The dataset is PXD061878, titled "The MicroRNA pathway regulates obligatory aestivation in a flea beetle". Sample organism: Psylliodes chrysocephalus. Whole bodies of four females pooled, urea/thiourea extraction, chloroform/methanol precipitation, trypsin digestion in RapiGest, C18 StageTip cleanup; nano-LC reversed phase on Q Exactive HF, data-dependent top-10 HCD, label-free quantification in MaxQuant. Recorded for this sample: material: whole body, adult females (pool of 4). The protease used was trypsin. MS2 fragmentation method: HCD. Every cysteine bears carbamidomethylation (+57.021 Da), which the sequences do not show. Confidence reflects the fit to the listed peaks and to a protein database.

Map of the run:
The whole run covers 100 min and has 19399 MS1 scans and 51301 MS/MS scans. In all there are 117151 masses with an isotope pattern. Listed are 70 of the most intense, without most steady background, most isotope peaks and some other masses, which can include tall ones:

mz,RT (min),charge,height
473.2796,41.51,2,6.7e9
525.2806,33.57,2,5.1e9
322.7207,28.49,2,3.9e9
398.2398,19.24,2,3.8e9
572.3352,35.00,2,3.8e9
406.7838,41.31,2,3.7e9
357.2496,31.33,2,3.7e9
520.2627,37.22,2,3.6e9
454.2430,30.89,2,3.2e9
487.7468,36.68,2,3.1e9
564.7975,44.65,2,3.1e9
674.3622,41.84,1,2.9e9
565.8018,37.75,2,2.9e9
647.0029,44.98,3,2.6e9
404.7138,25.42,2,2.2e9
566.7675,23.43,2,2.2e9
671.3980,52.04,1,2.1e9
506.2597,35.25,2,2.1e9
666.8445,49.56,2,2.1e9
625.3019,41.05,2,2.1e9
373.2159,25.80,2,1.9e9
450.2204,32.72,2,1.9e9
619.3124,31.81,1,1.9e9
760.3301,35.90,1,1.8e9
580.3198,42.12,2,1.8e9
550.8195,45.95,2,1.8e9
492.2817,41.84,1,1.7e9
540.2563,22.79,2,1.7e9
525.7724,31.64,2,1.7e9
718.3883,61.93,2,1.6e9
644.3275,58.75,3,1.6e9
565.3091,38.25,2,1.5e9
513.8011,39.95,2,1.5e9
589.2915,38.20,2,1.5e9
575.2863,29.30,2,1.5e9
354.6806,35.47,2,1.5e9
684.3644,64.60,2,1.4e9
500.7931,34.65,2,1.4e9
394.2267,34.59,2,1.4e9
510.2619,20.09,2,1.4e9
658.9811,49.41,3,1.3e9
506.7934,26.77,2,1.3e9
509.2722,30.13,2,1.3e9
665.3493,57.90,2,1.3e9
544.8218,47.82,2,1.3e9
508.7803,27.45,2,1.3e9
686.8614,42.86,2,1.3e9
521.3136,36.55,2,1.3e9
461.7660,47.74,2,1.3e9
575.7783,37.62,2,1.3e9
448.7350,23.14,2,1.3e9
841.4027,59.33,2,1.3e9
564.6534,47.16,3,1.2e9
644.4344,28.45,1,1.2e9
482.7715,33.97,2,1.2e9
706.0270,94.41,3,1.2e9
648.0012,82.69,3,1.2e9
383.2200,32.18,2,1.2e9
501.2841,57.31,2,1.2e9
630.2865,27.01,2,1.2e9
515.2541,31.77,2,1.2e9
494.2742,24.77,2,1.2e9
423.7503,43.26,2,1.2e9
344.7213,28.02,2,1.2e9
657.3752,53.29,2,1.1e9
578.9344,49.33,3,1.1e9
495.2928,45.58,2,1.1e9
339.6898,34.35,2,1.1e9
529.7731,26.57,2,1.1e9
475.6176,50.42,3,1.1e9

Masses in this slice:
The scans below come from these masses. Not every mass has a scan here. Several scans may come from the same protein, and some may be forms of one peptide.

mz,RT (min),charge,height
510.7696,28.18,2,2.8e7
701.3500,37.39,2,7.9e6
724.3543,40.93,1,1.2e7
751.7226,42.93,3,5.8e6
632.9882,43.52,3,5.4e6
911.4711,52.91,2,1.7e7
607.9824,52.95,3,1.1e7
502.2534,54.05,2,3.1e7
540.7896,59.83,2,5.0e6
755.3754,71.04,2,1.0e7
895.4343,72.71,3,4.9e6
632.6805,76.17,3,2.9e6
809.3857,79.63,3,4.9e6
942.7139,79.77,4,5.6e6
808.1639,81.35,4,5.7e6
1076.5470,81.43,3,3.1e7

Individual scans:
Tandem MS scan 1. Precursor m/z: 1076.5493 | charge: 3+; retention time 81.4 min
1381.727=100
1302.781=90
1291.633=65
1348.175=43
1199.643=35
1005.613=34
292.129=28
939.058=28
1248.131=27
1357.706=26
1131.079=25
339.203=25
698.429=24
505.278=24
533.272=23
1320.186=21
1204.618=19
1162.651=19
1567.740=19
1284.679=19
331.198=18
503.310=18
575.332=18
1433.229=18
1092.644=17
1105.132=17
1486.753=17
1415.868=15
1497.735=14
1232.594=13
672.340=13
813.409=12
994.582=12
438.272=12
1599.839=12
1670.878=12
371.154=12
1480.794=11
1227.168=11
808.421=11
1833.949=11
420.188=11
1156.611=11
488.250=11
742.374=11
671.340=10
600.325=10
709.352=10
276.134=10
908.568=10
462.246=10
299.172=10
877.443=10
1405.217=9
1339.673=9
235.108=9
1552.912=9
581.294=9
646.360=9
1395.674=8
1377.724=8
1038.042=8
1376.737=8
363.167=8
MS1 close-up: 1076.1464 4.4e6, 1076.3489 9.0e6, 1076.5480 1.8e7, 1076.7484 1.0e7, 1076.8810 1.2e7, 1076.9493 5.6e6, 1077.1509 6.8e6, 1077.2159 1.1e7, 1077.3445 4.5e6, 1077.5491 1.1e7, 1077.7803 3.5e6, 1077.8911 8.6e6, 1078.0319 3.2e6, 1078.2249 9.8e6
Proposed peptide: AYGAGLLSSFGELQYALEGTPEIRPFEPSK - 0.99
Assignments: 235.108 b2; 292.129 b3; 299.172 int GAGL; 331.198 y3; 363.167 b4; 420.188 b5; 505.278 a6; 533.272 b6; 600.325 y10++; 646.360 b7; 1038.042 y18++; 1131.079 y20++; 1199.643 y10; 1204.618 y21++; 1248.131 y22++; 1291.633 y23++; 1339.673 y24-NH3++; 1348.175 y24++; 1357.706 y12; 1433.229 y26++; 1486.753 y13; 1497.735 b28++; 1599.839 y14; 1670.878 y15; 1833.949 y16
Probable second peptide in the scan: MIEQGLVPQPIFSFYLNR, charge 2, m/z 1076.57; its peaks: 672.340 b6; 1156.611 y9; 1284.679 y10; 1381.727 y11; 1480.794 y12

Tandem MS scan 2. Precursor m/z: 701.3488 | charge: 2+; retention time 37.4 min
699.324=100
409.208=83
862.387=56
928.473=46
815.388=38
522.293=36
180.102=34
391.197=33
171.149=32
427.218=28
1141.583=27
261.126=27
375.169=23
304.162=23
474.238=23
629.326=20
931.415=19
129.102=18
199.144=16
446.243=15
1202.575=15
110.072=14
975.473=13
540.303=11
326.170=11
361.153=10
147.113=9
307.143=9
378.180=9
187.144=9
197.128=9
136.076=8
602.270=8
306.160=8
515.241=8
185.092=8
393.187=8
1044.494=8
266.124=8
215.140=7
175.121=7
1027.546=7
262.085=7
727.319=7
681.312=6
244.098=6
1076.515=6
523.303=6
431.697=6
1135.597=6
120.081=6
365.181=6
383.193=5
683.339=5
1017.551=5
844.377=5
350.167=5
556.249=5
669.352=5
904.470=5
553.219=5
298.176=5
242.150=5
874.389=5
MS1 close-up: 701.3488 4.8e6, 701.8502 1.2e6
Proposed peptide: (pyro)-QLTTLYPSHACK - 0.99
Assignments: 110.072 imm H; 129.102 y1-H2O; 136.076 imm Y; 147.113 y1; 185.092 int PS; 187.144 int LT-CO; 197.128 a2; 215.140 int LT; 298.176 a3; 307.143 y2; 326.170 b3; 350.167 y6++; 361.153 y3-NH3; 378.180 y3; 393.187 int PSHA; 409.208 b4-H2O; 427.218 b4; 431.697 y7++; 515.241 y4; 522.293 b5-H2O; 540.303 b5; 553.219 int PSHAC; 602.270 y5; 681.312 y6-H2O; 699.324 y6; 844.377 y7-H2O; 862.387 y7; 975.473 y8; 1076.515 y9
Probable second peptide in the scan: IM(ox)NVIGEPIDER, charge 2, m/z 701.36; its peaks: 261.126 b2; 304.162 y2; 375.169 b3; 474.238 b4; 629.326 y5; 815.388 y7; 928.473 y8; 1027.546 y9; 1141.583 y10

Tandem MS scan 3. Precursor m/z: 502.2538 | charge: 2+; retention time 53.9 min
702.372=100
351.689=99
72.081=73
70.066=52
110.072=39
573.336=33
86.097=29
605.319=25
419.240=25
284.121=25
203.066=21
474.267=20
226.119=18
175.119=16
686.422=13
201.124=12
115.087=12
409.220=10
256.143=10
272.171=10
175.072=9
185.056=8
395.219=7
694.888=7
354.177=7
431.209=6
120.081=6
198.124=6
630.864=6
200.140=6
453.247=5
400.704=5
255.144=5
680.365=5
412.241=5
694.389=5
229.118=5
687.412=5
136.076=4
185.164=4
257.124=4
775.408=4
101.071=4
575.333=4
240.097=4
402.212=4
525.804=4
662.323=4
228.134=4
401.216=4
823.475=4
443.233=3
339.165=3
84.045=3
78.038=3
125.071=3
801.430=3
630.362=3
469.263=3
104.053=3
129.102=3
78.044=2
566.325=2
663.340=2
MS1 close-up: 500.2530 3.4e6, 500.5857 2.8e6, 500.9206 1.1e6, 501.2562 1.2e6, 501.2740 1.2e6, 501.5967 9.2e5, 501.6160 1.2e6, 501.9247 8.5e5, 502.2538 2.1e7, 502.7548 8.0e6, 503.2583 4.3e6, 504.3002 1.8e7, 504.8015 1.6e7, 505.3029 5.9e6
Proposed peptide: DSVPWFPR - 0.99
Assignments: 70.066 imm P; 72.081 imm V; 120.081 imm F; 175.072 a2; 175.119 y1; 185.056 b2-H2O; 203.066 b2; 255.144 y2-NH3; 272.171 y2; 284.121 b3-H2O; 351.689 y5++; 402.212 y3-NH3; 419.240 y3; 431.209 int PWF; 605.319 y4; 702.372 y5

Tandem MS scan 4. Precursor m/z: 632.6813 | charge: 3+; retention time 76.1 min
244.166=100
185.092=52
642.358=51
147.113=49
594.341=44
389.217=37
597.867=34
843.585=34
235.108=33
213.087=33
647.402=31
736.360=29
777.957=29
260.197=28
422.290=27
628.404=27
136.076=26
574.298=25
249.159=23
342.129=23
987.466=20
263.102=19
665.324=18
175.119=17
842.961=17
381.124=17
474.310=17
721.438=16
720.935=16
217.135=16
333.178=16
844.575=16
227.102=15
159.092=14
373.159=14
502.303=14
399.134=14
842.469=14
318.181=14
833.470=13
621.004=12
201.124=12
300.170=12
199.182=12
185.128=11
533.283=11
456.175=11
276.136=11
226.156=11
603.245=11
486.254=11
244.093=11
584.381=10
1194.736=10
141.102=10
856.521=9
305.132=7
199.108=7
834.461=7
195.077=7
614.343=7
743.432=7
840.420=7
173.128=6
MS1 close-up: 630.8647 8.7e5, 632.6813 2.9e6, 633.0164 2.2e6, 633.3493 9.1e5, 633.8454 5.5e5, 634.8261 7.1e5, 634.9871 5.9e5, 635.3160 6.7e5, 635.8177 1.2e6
Proposed peptide: DPENFVVDHPFIIILK - 0.99
Assignments: 147.113 y1; 185.092 a2; 195.077 b2-H2O; 213.087 b2; 260.197 y2; 342.129 b3; 422.290 y7++; 456.175 b4; 584.381 int PFIII; 594.341 y15+++; 597.867 y10++; 603.245 b5; 647.402 y11++; 720.935 y12++; 721.438 y12++ isotope; 777.957 y13++; 833.470 y14-H2O++; 1194.736 y10

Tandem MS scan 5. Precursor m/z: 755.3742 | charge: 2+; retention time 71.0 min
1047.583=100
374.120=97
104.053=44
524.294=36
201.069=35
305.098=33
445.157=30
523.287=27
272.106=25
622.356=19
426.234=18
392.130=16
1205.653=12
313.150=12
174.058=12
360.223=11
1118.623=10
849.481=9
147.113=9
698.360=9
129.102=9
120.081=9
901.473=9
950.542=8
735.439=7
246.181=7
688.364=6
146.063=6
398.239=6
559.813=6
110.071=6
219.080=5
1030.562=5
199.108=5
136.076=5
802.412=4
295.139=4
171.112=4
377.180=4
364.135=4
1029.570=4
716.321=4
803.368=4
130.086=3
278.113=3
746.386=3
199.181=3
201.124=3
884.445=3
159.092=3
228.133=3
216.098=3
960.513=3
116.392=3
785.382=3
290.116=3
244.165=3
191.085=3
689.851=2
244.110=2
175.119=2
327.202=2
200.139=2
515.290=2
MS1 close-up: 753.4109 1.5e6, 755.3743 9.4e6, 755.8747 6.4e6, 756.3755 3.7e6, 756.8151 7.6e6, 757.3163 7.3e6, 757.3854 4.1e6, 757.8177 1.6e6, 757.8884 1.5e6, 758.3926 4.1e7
Proposed peptide: (ac)-MMSAPTNIVYNVK - 0.99
Assignments: 104.053 imm M; 129.102 y1-H2O; 130.086 y1-NH3; 136.076 imm Y; 146.063 a1; 147.113 y1; 171.112 int PT-CO; 174.058 b1; 191.085 int MS-CO; 199.108 int PT; 200.139 int NI-CO; 201.069 int MS-H2O; 216.098 int TN; 219.080 int MS; 228.133 int NI; 246.181 y2; 272.106 int MSA-H2O; 278.113 int YN; 290.116 int MSA; 295.139 int PTN-H2O; 305.098 b2; 313.150 int PTN; 327.202 int NIV; 360.223 y3; 364.135 a3; 374.120 b3-H2O; 377.180 int VYN; 392.130 b3; 426.234 int PTNI; 445.157 b4-H2O; 515.290 y9-H2O++; 523.287 y4; 524.294 y9++; 559.813 y10++; 622.356 y5; 688.364 int PTNIVY; 735.439 y6; 849.481 y7; 1029.570 y9-H2O; 1030.562 y9-NH3; 1047.583 y9; 1118.623 y10; 1205.653 y11

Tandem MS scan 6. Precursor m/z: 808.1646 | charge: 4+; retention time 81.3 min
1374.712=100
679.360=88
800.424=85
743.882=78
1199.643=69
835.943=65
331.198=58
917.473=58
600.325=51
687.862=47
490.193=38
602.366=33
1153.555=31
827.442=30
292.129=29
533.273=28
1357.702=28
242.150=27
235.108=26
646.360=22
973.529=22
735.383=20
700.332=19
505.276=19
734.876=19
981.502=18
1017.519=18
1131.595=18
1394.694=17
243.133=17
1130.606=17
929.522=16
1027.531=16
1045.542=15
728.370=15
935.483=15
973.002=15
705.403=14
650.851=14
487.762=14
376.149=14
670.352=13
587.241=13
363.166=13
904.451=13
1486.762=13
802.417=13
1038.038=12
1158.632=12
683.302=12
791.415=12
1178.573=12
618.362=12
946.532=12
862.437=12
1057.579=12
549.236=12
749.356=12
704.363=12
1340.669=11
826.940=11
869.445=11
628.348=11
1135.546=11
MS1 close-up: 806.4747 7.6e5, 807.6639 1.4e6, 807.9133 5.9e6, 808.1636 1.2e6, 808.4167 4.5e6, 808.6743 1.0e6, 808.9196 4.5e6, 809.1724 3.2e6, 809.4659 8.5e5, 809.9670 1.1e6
Proposed peptide: AYGAGLLSSFGELQYALEGTPEIRPFEPSK at M+2 - 0.99
Assignments: 235.108 b2; 242.150 int LQ; 243.133 int EL; 292.129 b3; 331.198 y3; 363.166 b4; 505.276 a6; 533.273 b6; 600.325 y10++; 618.362 a7; 628.348 b7-H2O; 646.360 b7; 650.851 y11++; 670.352 y12-H2O++; 679.360 y12++; 704.363 y6; 734.876 y13-H2O++; 735.383 y19+++; 743.882 y13++; 791.415 y14-H2O++; 800.424 y14++; 802.417 b9-H2O; 826.940 y15-H2O++; 827.442 y15-H2O++ isotope; 835.943 y15++; 917.473 y16++; 981.502 y17++; 1038.038 y18++; 1135.546 b12-H2O; 1153.555 b12; 1199.643 y10; 1357.702 y12; 1394.694 b14; 1486.762 y13

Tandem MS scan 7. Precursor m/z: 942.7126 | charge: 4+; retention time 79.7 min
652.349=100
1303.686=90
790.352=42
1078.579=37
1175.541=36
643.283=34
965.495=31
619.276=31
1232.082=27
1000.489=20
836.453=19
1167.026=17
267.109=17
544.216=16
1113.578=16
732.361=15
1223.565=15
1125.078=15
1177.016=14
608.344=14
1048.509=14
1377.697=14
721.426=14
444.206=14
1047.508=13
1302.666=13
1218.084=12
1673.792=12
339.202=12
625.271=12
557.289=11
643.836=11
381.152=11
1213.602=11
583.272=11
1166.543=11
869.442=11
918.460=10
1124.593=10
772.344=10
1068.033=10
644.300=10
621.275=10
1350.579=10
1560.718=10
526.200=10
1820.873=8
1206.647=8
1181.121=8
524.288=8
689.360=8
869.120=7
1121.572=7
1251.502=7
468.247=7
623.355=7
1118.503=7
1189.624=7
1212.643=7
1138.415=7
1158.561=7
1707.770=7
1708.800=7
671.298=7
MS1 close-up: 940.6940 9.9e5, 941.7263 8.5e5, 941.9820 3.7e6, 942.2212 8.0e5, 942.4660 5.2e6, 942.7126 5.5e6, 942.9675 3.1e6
Proposed peptide: EHNYVFPLLVENCGYREDNIPQLEDISNFLK at M+2 - 0.99
Assignments: 267.109 b2; 339.202 int IPQ; 381.152 b3; 444.206 b7++; 468.247 int PQLE; 526.200 b4-H2O; 544.216 b4; 557.289 b9++; 583.272 int PQLED; 608.344 y5; 625.271 b5-H2O; 643.283 b5; 643.836 y11-NH3++; 652.349 y11++; 721.426 y6; 772.344 b6-H2O; 790.352 b6; 836.453 y7; 965.495 y8; 1000.489 b8; 1078.579 y9; 1113.578 b9; 1118.503 b18++; 1167.026 b19-NH3++; 1175.541 b19++; 1189.624 y10-NH3; 1206.647 y10; 1212.643 b10; 1223.565 b20-NH3++; 1232.082 b20++; 1303.686 y11

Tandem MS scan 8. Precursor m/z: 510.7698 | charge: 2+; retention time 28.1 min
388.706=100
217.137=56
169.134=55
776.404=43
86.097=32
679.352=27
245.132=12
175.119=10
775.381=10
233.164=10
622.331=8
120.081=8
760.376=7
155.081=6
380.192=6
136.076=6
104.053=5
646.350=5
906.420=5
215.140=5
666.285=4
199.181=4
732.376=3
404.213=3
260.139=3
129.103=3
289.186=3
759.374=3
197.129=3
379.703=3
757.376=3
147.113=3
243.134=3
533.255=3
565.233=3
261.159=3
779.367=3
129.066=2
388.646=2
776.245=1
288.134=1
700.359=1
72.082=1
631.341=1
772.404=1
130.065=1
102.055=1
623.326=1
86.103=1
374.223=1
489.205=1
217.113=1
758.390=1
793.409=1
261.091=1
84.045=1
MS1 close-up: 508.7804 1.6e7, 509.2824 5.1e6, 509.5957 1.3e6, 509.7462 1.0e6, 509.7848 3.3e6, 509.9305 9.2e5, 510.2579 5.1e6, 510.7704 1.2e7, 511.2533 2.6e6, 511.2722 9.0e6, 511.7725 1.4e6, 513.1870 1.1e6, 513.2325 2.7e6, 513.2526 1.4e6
Proposed peptide: LMPGGNYIR - 0.70
Assignments: 86.097 imm L/I; 104.053 imm M; 136.076 imm Y; 155.081 int PG; 175.119 y1; 217.137 a2; 245.132 b2; 380.192 y7-NH3++; 388.706 y7++; 489.205 int PGGNY; 622.331 y5; 679.352 y6; 759.374 y7-NH3; 776.404 y7

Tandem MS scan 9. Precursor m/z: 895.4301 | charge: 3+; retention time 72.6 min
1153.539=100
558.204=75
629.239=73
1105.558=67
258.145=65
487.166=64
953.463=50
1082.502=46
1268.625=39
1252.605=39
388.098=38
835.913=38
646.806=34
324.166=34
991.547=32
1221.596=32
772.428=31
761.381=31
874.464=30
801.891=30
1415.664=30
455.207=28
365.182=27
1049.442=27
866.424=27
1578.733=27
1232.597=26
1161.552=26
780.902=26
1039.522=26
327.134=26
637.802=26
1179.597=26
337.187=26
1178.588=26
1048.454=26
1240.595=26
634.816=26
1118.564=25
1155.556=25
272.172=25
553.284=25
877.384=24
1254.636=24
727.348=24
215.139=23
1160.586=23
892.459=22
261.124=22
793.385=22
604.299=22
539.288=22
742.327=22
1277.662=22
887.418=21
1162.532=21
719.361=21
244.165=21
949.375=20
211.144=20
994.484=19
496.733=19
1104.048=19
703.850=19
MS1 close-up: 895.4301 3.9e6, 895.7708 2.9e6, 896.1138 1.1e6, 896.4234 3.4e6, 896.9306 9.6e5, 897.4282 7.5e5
Proposed peptide: YPITEYQPIYYVAESFEDAKEK at M+1 - 0.98
Assignments: 258.145 y2-H2O; 261.124 b2; 539.288 int IYYV; 604.299 b5; 719.361 y6; 866.424 y7; 953.463 y8; 1082.502 y9; 1105.558 b9; 1153.539 y10; 1155.556 y19++; 1252.605 y11; 1268.625 b10; 1415.664 y12; 1578.733 y13

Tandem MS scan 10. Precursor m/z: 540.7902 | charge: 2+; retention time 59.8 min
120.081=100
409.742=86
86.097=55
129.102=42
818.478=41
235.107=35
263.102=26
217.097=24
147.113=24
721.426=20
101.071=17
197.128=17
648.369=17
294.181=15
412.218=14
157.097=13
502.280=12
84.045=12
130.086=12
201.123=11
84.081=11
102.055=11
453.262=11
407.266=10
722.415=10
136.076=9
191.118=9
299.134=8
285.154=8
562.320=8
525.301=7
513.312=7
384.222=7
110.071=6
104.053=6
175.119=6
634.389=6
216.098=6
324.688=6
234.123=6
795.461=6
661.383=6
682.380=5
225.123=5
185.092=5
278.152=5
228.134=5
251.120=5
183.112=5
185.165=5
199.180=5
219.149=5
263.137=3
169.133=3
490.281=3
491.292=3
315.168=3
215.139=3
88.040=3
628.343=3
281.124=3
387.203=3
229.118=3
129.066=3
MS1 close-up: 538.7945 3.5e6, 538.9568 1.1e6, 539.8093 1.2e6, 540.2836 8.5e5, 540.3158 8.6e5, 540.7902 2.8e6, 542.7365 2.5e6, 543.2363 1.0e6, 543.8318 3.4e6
Proposed peptide: FDPSNILFK - 0.90
Assignments: 84.081 imm K-NH3; 86.097 imm L/I; 88.040 imm D; 120.081 imm F; 129.102 y1-H2O; 130.086 y1-NH3; 147.113 y1; 157.097 int PS-CO; 185.092 int PS; 228.134 int NI; 235.107 a2; 263.102 b2; 281.124 int PSN-H2O; 294.181 y2; 299.134 int PSN; 315.168 int SNI; 407.266 y3; 409.742 y7++; 412.218 int PSNI; 525.301 int PSNIL; 634.389 y5; 721.426 y6; 818.478 y7

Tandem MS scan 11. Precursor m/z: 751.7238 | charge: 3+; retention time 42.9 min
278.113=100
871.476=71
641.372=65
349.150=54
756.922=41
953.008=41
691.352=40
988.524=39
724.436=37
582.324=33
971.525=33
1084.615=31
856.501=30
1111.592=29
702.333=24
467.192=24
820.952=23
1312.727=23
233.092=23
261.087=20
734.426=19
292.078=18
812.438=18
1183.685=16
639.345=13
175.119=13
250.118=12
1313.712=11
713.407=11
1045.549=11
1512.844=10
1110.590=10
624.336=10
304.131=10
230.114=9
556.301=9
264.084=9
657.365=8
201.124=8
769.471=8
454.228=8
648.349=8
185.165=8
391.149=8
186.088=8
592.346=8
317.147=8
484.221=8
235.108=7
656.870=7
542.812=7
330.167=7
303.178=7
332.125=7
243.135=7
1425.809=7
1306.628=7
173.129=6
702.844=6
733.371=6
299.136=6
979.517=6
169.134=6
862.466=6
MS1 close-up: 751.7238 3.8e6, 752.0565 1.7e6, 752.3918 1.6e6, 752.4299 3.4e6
Proposed peptide: YNAYTQSIEVLDSKPQIQR - 0.99
Assignments: 173.129 int SI-CO; 175.119 y1; 186.088 int NA; 201.124 int SI; 230.114 int TQ; 235.108 int AY; 243.135 int IE; 250.118 a2; 261.087 b2-NH3; 278.113 b2; 299.136 int TQS-H2O; 303.178 y2; 317.147 int TQS; 330.167 int SIE; 332.125 b3-NH3; 349.150 b3; 542.812 y9++; 592.346 y10++; 641.372 y5; 648.349 y11-NH3++; 656.870 y11++; 657.365 y11++ isotope; 713.407 y12++; 756.922 y13++; 769.471 y6; 812.438 y14-NH3++; 820.952 y14++; 856.501 y7; 862.466 y15-H2O++; 871.476 y15++; 953.008 y16++; 971.525 y8; 979.517 y17-H2O++; 988.524 y17++; 1045.549 y18++; 1084.615 y9; 1183.685 y10; 1312.727 y11; 1425.809 y12; 1512.844 y13

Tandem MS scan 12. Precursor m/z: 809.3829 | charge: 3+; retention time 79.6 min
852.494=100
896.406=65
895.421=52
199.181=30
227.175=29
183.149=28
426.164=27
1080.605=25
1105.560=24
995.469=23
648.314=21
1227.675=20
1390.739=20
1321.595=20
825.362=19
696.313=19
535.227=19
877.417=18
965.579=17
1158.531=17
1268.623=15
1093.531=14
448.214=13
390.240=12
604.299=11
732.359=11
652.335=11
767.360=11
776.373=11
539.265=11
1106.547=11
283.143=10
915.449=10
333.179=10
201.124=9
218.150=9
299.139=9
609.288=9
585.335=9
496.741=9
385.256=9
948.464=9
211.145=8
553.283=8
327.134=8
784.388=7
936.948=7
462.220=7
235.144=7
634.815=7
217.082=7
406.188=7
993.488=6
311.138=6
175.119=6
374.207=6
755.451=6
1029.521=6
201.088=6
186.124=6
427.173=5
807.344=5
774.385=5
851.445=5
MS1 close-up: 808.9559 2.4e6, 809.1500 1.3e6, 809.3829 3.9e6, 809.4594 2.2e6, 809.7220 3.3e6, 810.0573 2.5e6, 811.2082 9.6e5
Proposed peptide: YPITEYQPIYYVAESFEDAK - 0.95
Assignments: 201.124 y2-NH3; 218.150 y2; 333.179 y3; 374.207 b3; 462.220 y4; 604.299 b5; 609.288 y5; 732.359 int PITEYQ; 767.360 b6; 825.362 y7; 877.417 b7-H2O; 895.421 b7; 896.406 y8; 995.469 y9; 1105.560 b9; 1158.531 y10; 1268.623 b10; 1321.595 y11
Probable second peptide in the scan: LIYFDLPGLAEPIR, charge 2, m/z 808.96; its peaks: 175.119 y1; 227.175 b2; 385.256 y3; 390.240 b3; 585.335 y5; 652.335 b5; 852.494 y8; 965.579 y9; 1080.605 y10; 1227.675 y11; 1390.739 y12

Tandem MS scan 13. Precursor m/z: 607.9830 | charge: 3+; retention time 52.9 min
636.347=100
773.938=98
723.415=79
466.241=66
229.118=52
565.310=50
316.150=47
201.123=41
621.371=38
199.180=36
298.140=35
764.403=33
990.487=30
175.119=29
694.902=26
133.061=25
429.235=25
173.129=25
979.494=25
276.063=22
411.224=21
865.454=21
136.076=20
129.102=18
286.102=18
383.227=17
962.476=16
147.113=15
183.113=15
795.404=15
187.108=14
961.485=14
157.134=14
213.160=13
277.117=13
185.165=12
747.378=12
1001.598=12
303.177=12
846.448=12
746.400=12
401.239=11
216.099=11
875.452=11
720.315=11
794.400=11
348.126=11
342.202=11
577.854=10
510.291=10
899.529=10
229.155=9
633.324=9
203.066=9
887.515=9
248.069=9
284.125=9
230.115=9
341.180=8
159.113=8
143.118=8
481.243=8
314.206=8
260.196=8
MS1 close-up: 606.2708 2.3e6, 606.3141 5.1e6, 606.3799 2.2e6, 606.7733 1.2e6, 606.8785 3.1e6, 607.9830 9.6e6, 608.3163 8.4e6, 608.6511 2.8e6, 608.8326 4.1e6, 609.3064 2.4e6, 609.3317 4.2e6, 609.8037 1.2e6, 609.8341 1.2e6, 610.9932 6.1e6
Proposed peptide: DCTGFSVRPVAGLLSSR - 0.90
Assignments: 175.119 y1; 248.069 a2; 276.063 b2; 314.206 int LLS; 401.239 int LLSS; 577.854 y11++; 621.371 y12++; 694.902 y13++; 723.415 y14++; 773.938 y15++; 899.529 y9

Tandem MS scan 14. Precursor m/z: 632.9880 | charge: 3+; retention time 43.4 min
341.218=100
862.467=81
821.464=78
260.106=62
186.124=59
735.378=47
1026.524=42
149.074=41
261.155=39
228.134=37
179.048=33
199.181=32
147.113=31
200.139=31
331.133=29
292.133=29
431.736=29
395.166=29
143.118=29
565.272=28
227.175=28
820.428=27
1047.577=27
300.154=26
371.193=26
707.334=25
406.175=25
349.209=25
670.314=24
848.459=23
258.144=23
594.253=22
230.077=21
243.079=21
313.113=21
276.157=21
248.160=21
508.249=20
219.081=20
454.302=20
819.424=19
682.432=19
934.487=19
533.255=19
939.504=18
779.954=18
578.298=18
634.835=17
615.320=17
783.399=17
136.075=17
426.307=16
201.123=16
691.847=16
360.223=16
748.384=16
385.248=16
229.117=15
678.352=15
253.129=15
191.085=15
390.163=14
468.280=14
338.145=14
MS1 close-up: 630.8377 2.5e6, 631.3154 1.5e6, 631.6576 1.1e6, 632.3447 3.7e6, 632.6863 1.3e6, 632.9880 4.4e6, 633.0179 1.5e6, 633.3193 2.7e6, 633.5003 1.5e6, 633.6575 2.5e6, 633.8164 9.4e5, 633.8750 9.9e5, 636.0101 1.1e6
Proposed peptide: MQAALDLQSGVLHAADEK - 0.99
Assignments: 147.113 y1; 243.079 b2-NH3; 258.144 y2-H2O; 260.106 b2; 276.157 y2; 533.255 y5; 670.314 y6; 691.847 y13++; 748.384 y14++; 783.399 y7; 819.424 y16++; 1026.524 y10

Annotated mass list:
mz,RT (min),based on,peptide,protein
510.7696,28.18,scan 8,LMPGGNYIR (uncertain),"phenylalanine 4-monooxygenase (A0A9P0G8Q8), if the peptide is right"
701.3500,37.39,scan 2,(pyro)-QLTTLYPSHACK,phenylalanine 4-monooxygenase (A0A9P0G8Q8)
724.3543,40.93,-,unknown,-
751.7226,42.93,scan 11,YNAYTQSIEVLDSKPQIQR,phenylalanine 4-monooxygenase (A0A9P0G8Q8)
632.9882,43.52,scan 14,MQAALDLQSGVLHAADEK,PCI domain-containing protein (A0A9P0DBS7)
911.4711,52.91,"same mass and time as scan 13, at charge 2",DCTGFSVRPVAGLLSSR,phenylalanine 4-monooxygenase (A0A9P0G8Q8)
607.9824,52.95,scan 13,DCTGFSVRPVAGLLSSR,phenylalanine 4-monooxygenase (A0A9P0G8Q8)
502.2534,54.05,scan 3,DSVPWFPR,phenylalanine 4-monooxygenase (A0A9P0G8Q8)
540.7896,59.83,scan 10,FDPSNILFK,Serpin domain-containing protein (A0A9P0CYV7)
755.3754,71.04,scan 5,(ac)-MMSAPTNIVYNVK,phenylalanine 4-monooxygenase (A0A9P0G8Q8)
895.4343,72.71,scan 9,YPITEYQPIYYVAESFEDAKEK at M+1,phenylalanine 4-monooxygenase (A0A9P0G8Q8)
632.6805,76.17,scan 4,DPENFVVDHPFIIILK,Serpin domain-containing protein (A0A9P0CYV7)
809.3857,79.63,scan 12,YPITEYQPIYYVAESFEDAK,phenylalanine 4-monooxygenase (A0A9P0G8Q8)
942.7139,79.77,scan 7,EHNYVFPLLVENCGYREDNIPQLEDISNFLK at M+2,phenylalanine 4-monooxygenase (A0A9P0G8Q8)
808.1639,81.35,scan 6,AYGAGLLSSFGELQYALEGTPEIRPFEPSK at M+2,phenylalanine 4-monooxygenase (A0A9P0G8Q8)
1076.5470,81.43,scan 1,AYGAGLLSSFGELQYALEGTPEIRPFEPSK,phenylalanine 4-monooxygenase (A0A9P0G8Q8)

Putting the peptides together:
- Scans 1, 2, 3, 5, 6, 7, 9, 11, 12 and 13: 9 peptides of phenylalanine 4-monooxygenase (PSYICH_LOCUS2991, A0A9P0G8Q8). These scans cover residues 1-13, 127-134, 204-263, 353-382, 388-409 and 425-443 of its 462 residues. Scan 8 may belong here too.
- Scans 4 and 10: 2 peptides of Serpin domain-containing protein (PSYICH_LOCUS9422, A0A9P0CYV7). These scans cover residues 408-423 and 428-436 of its 445 residues.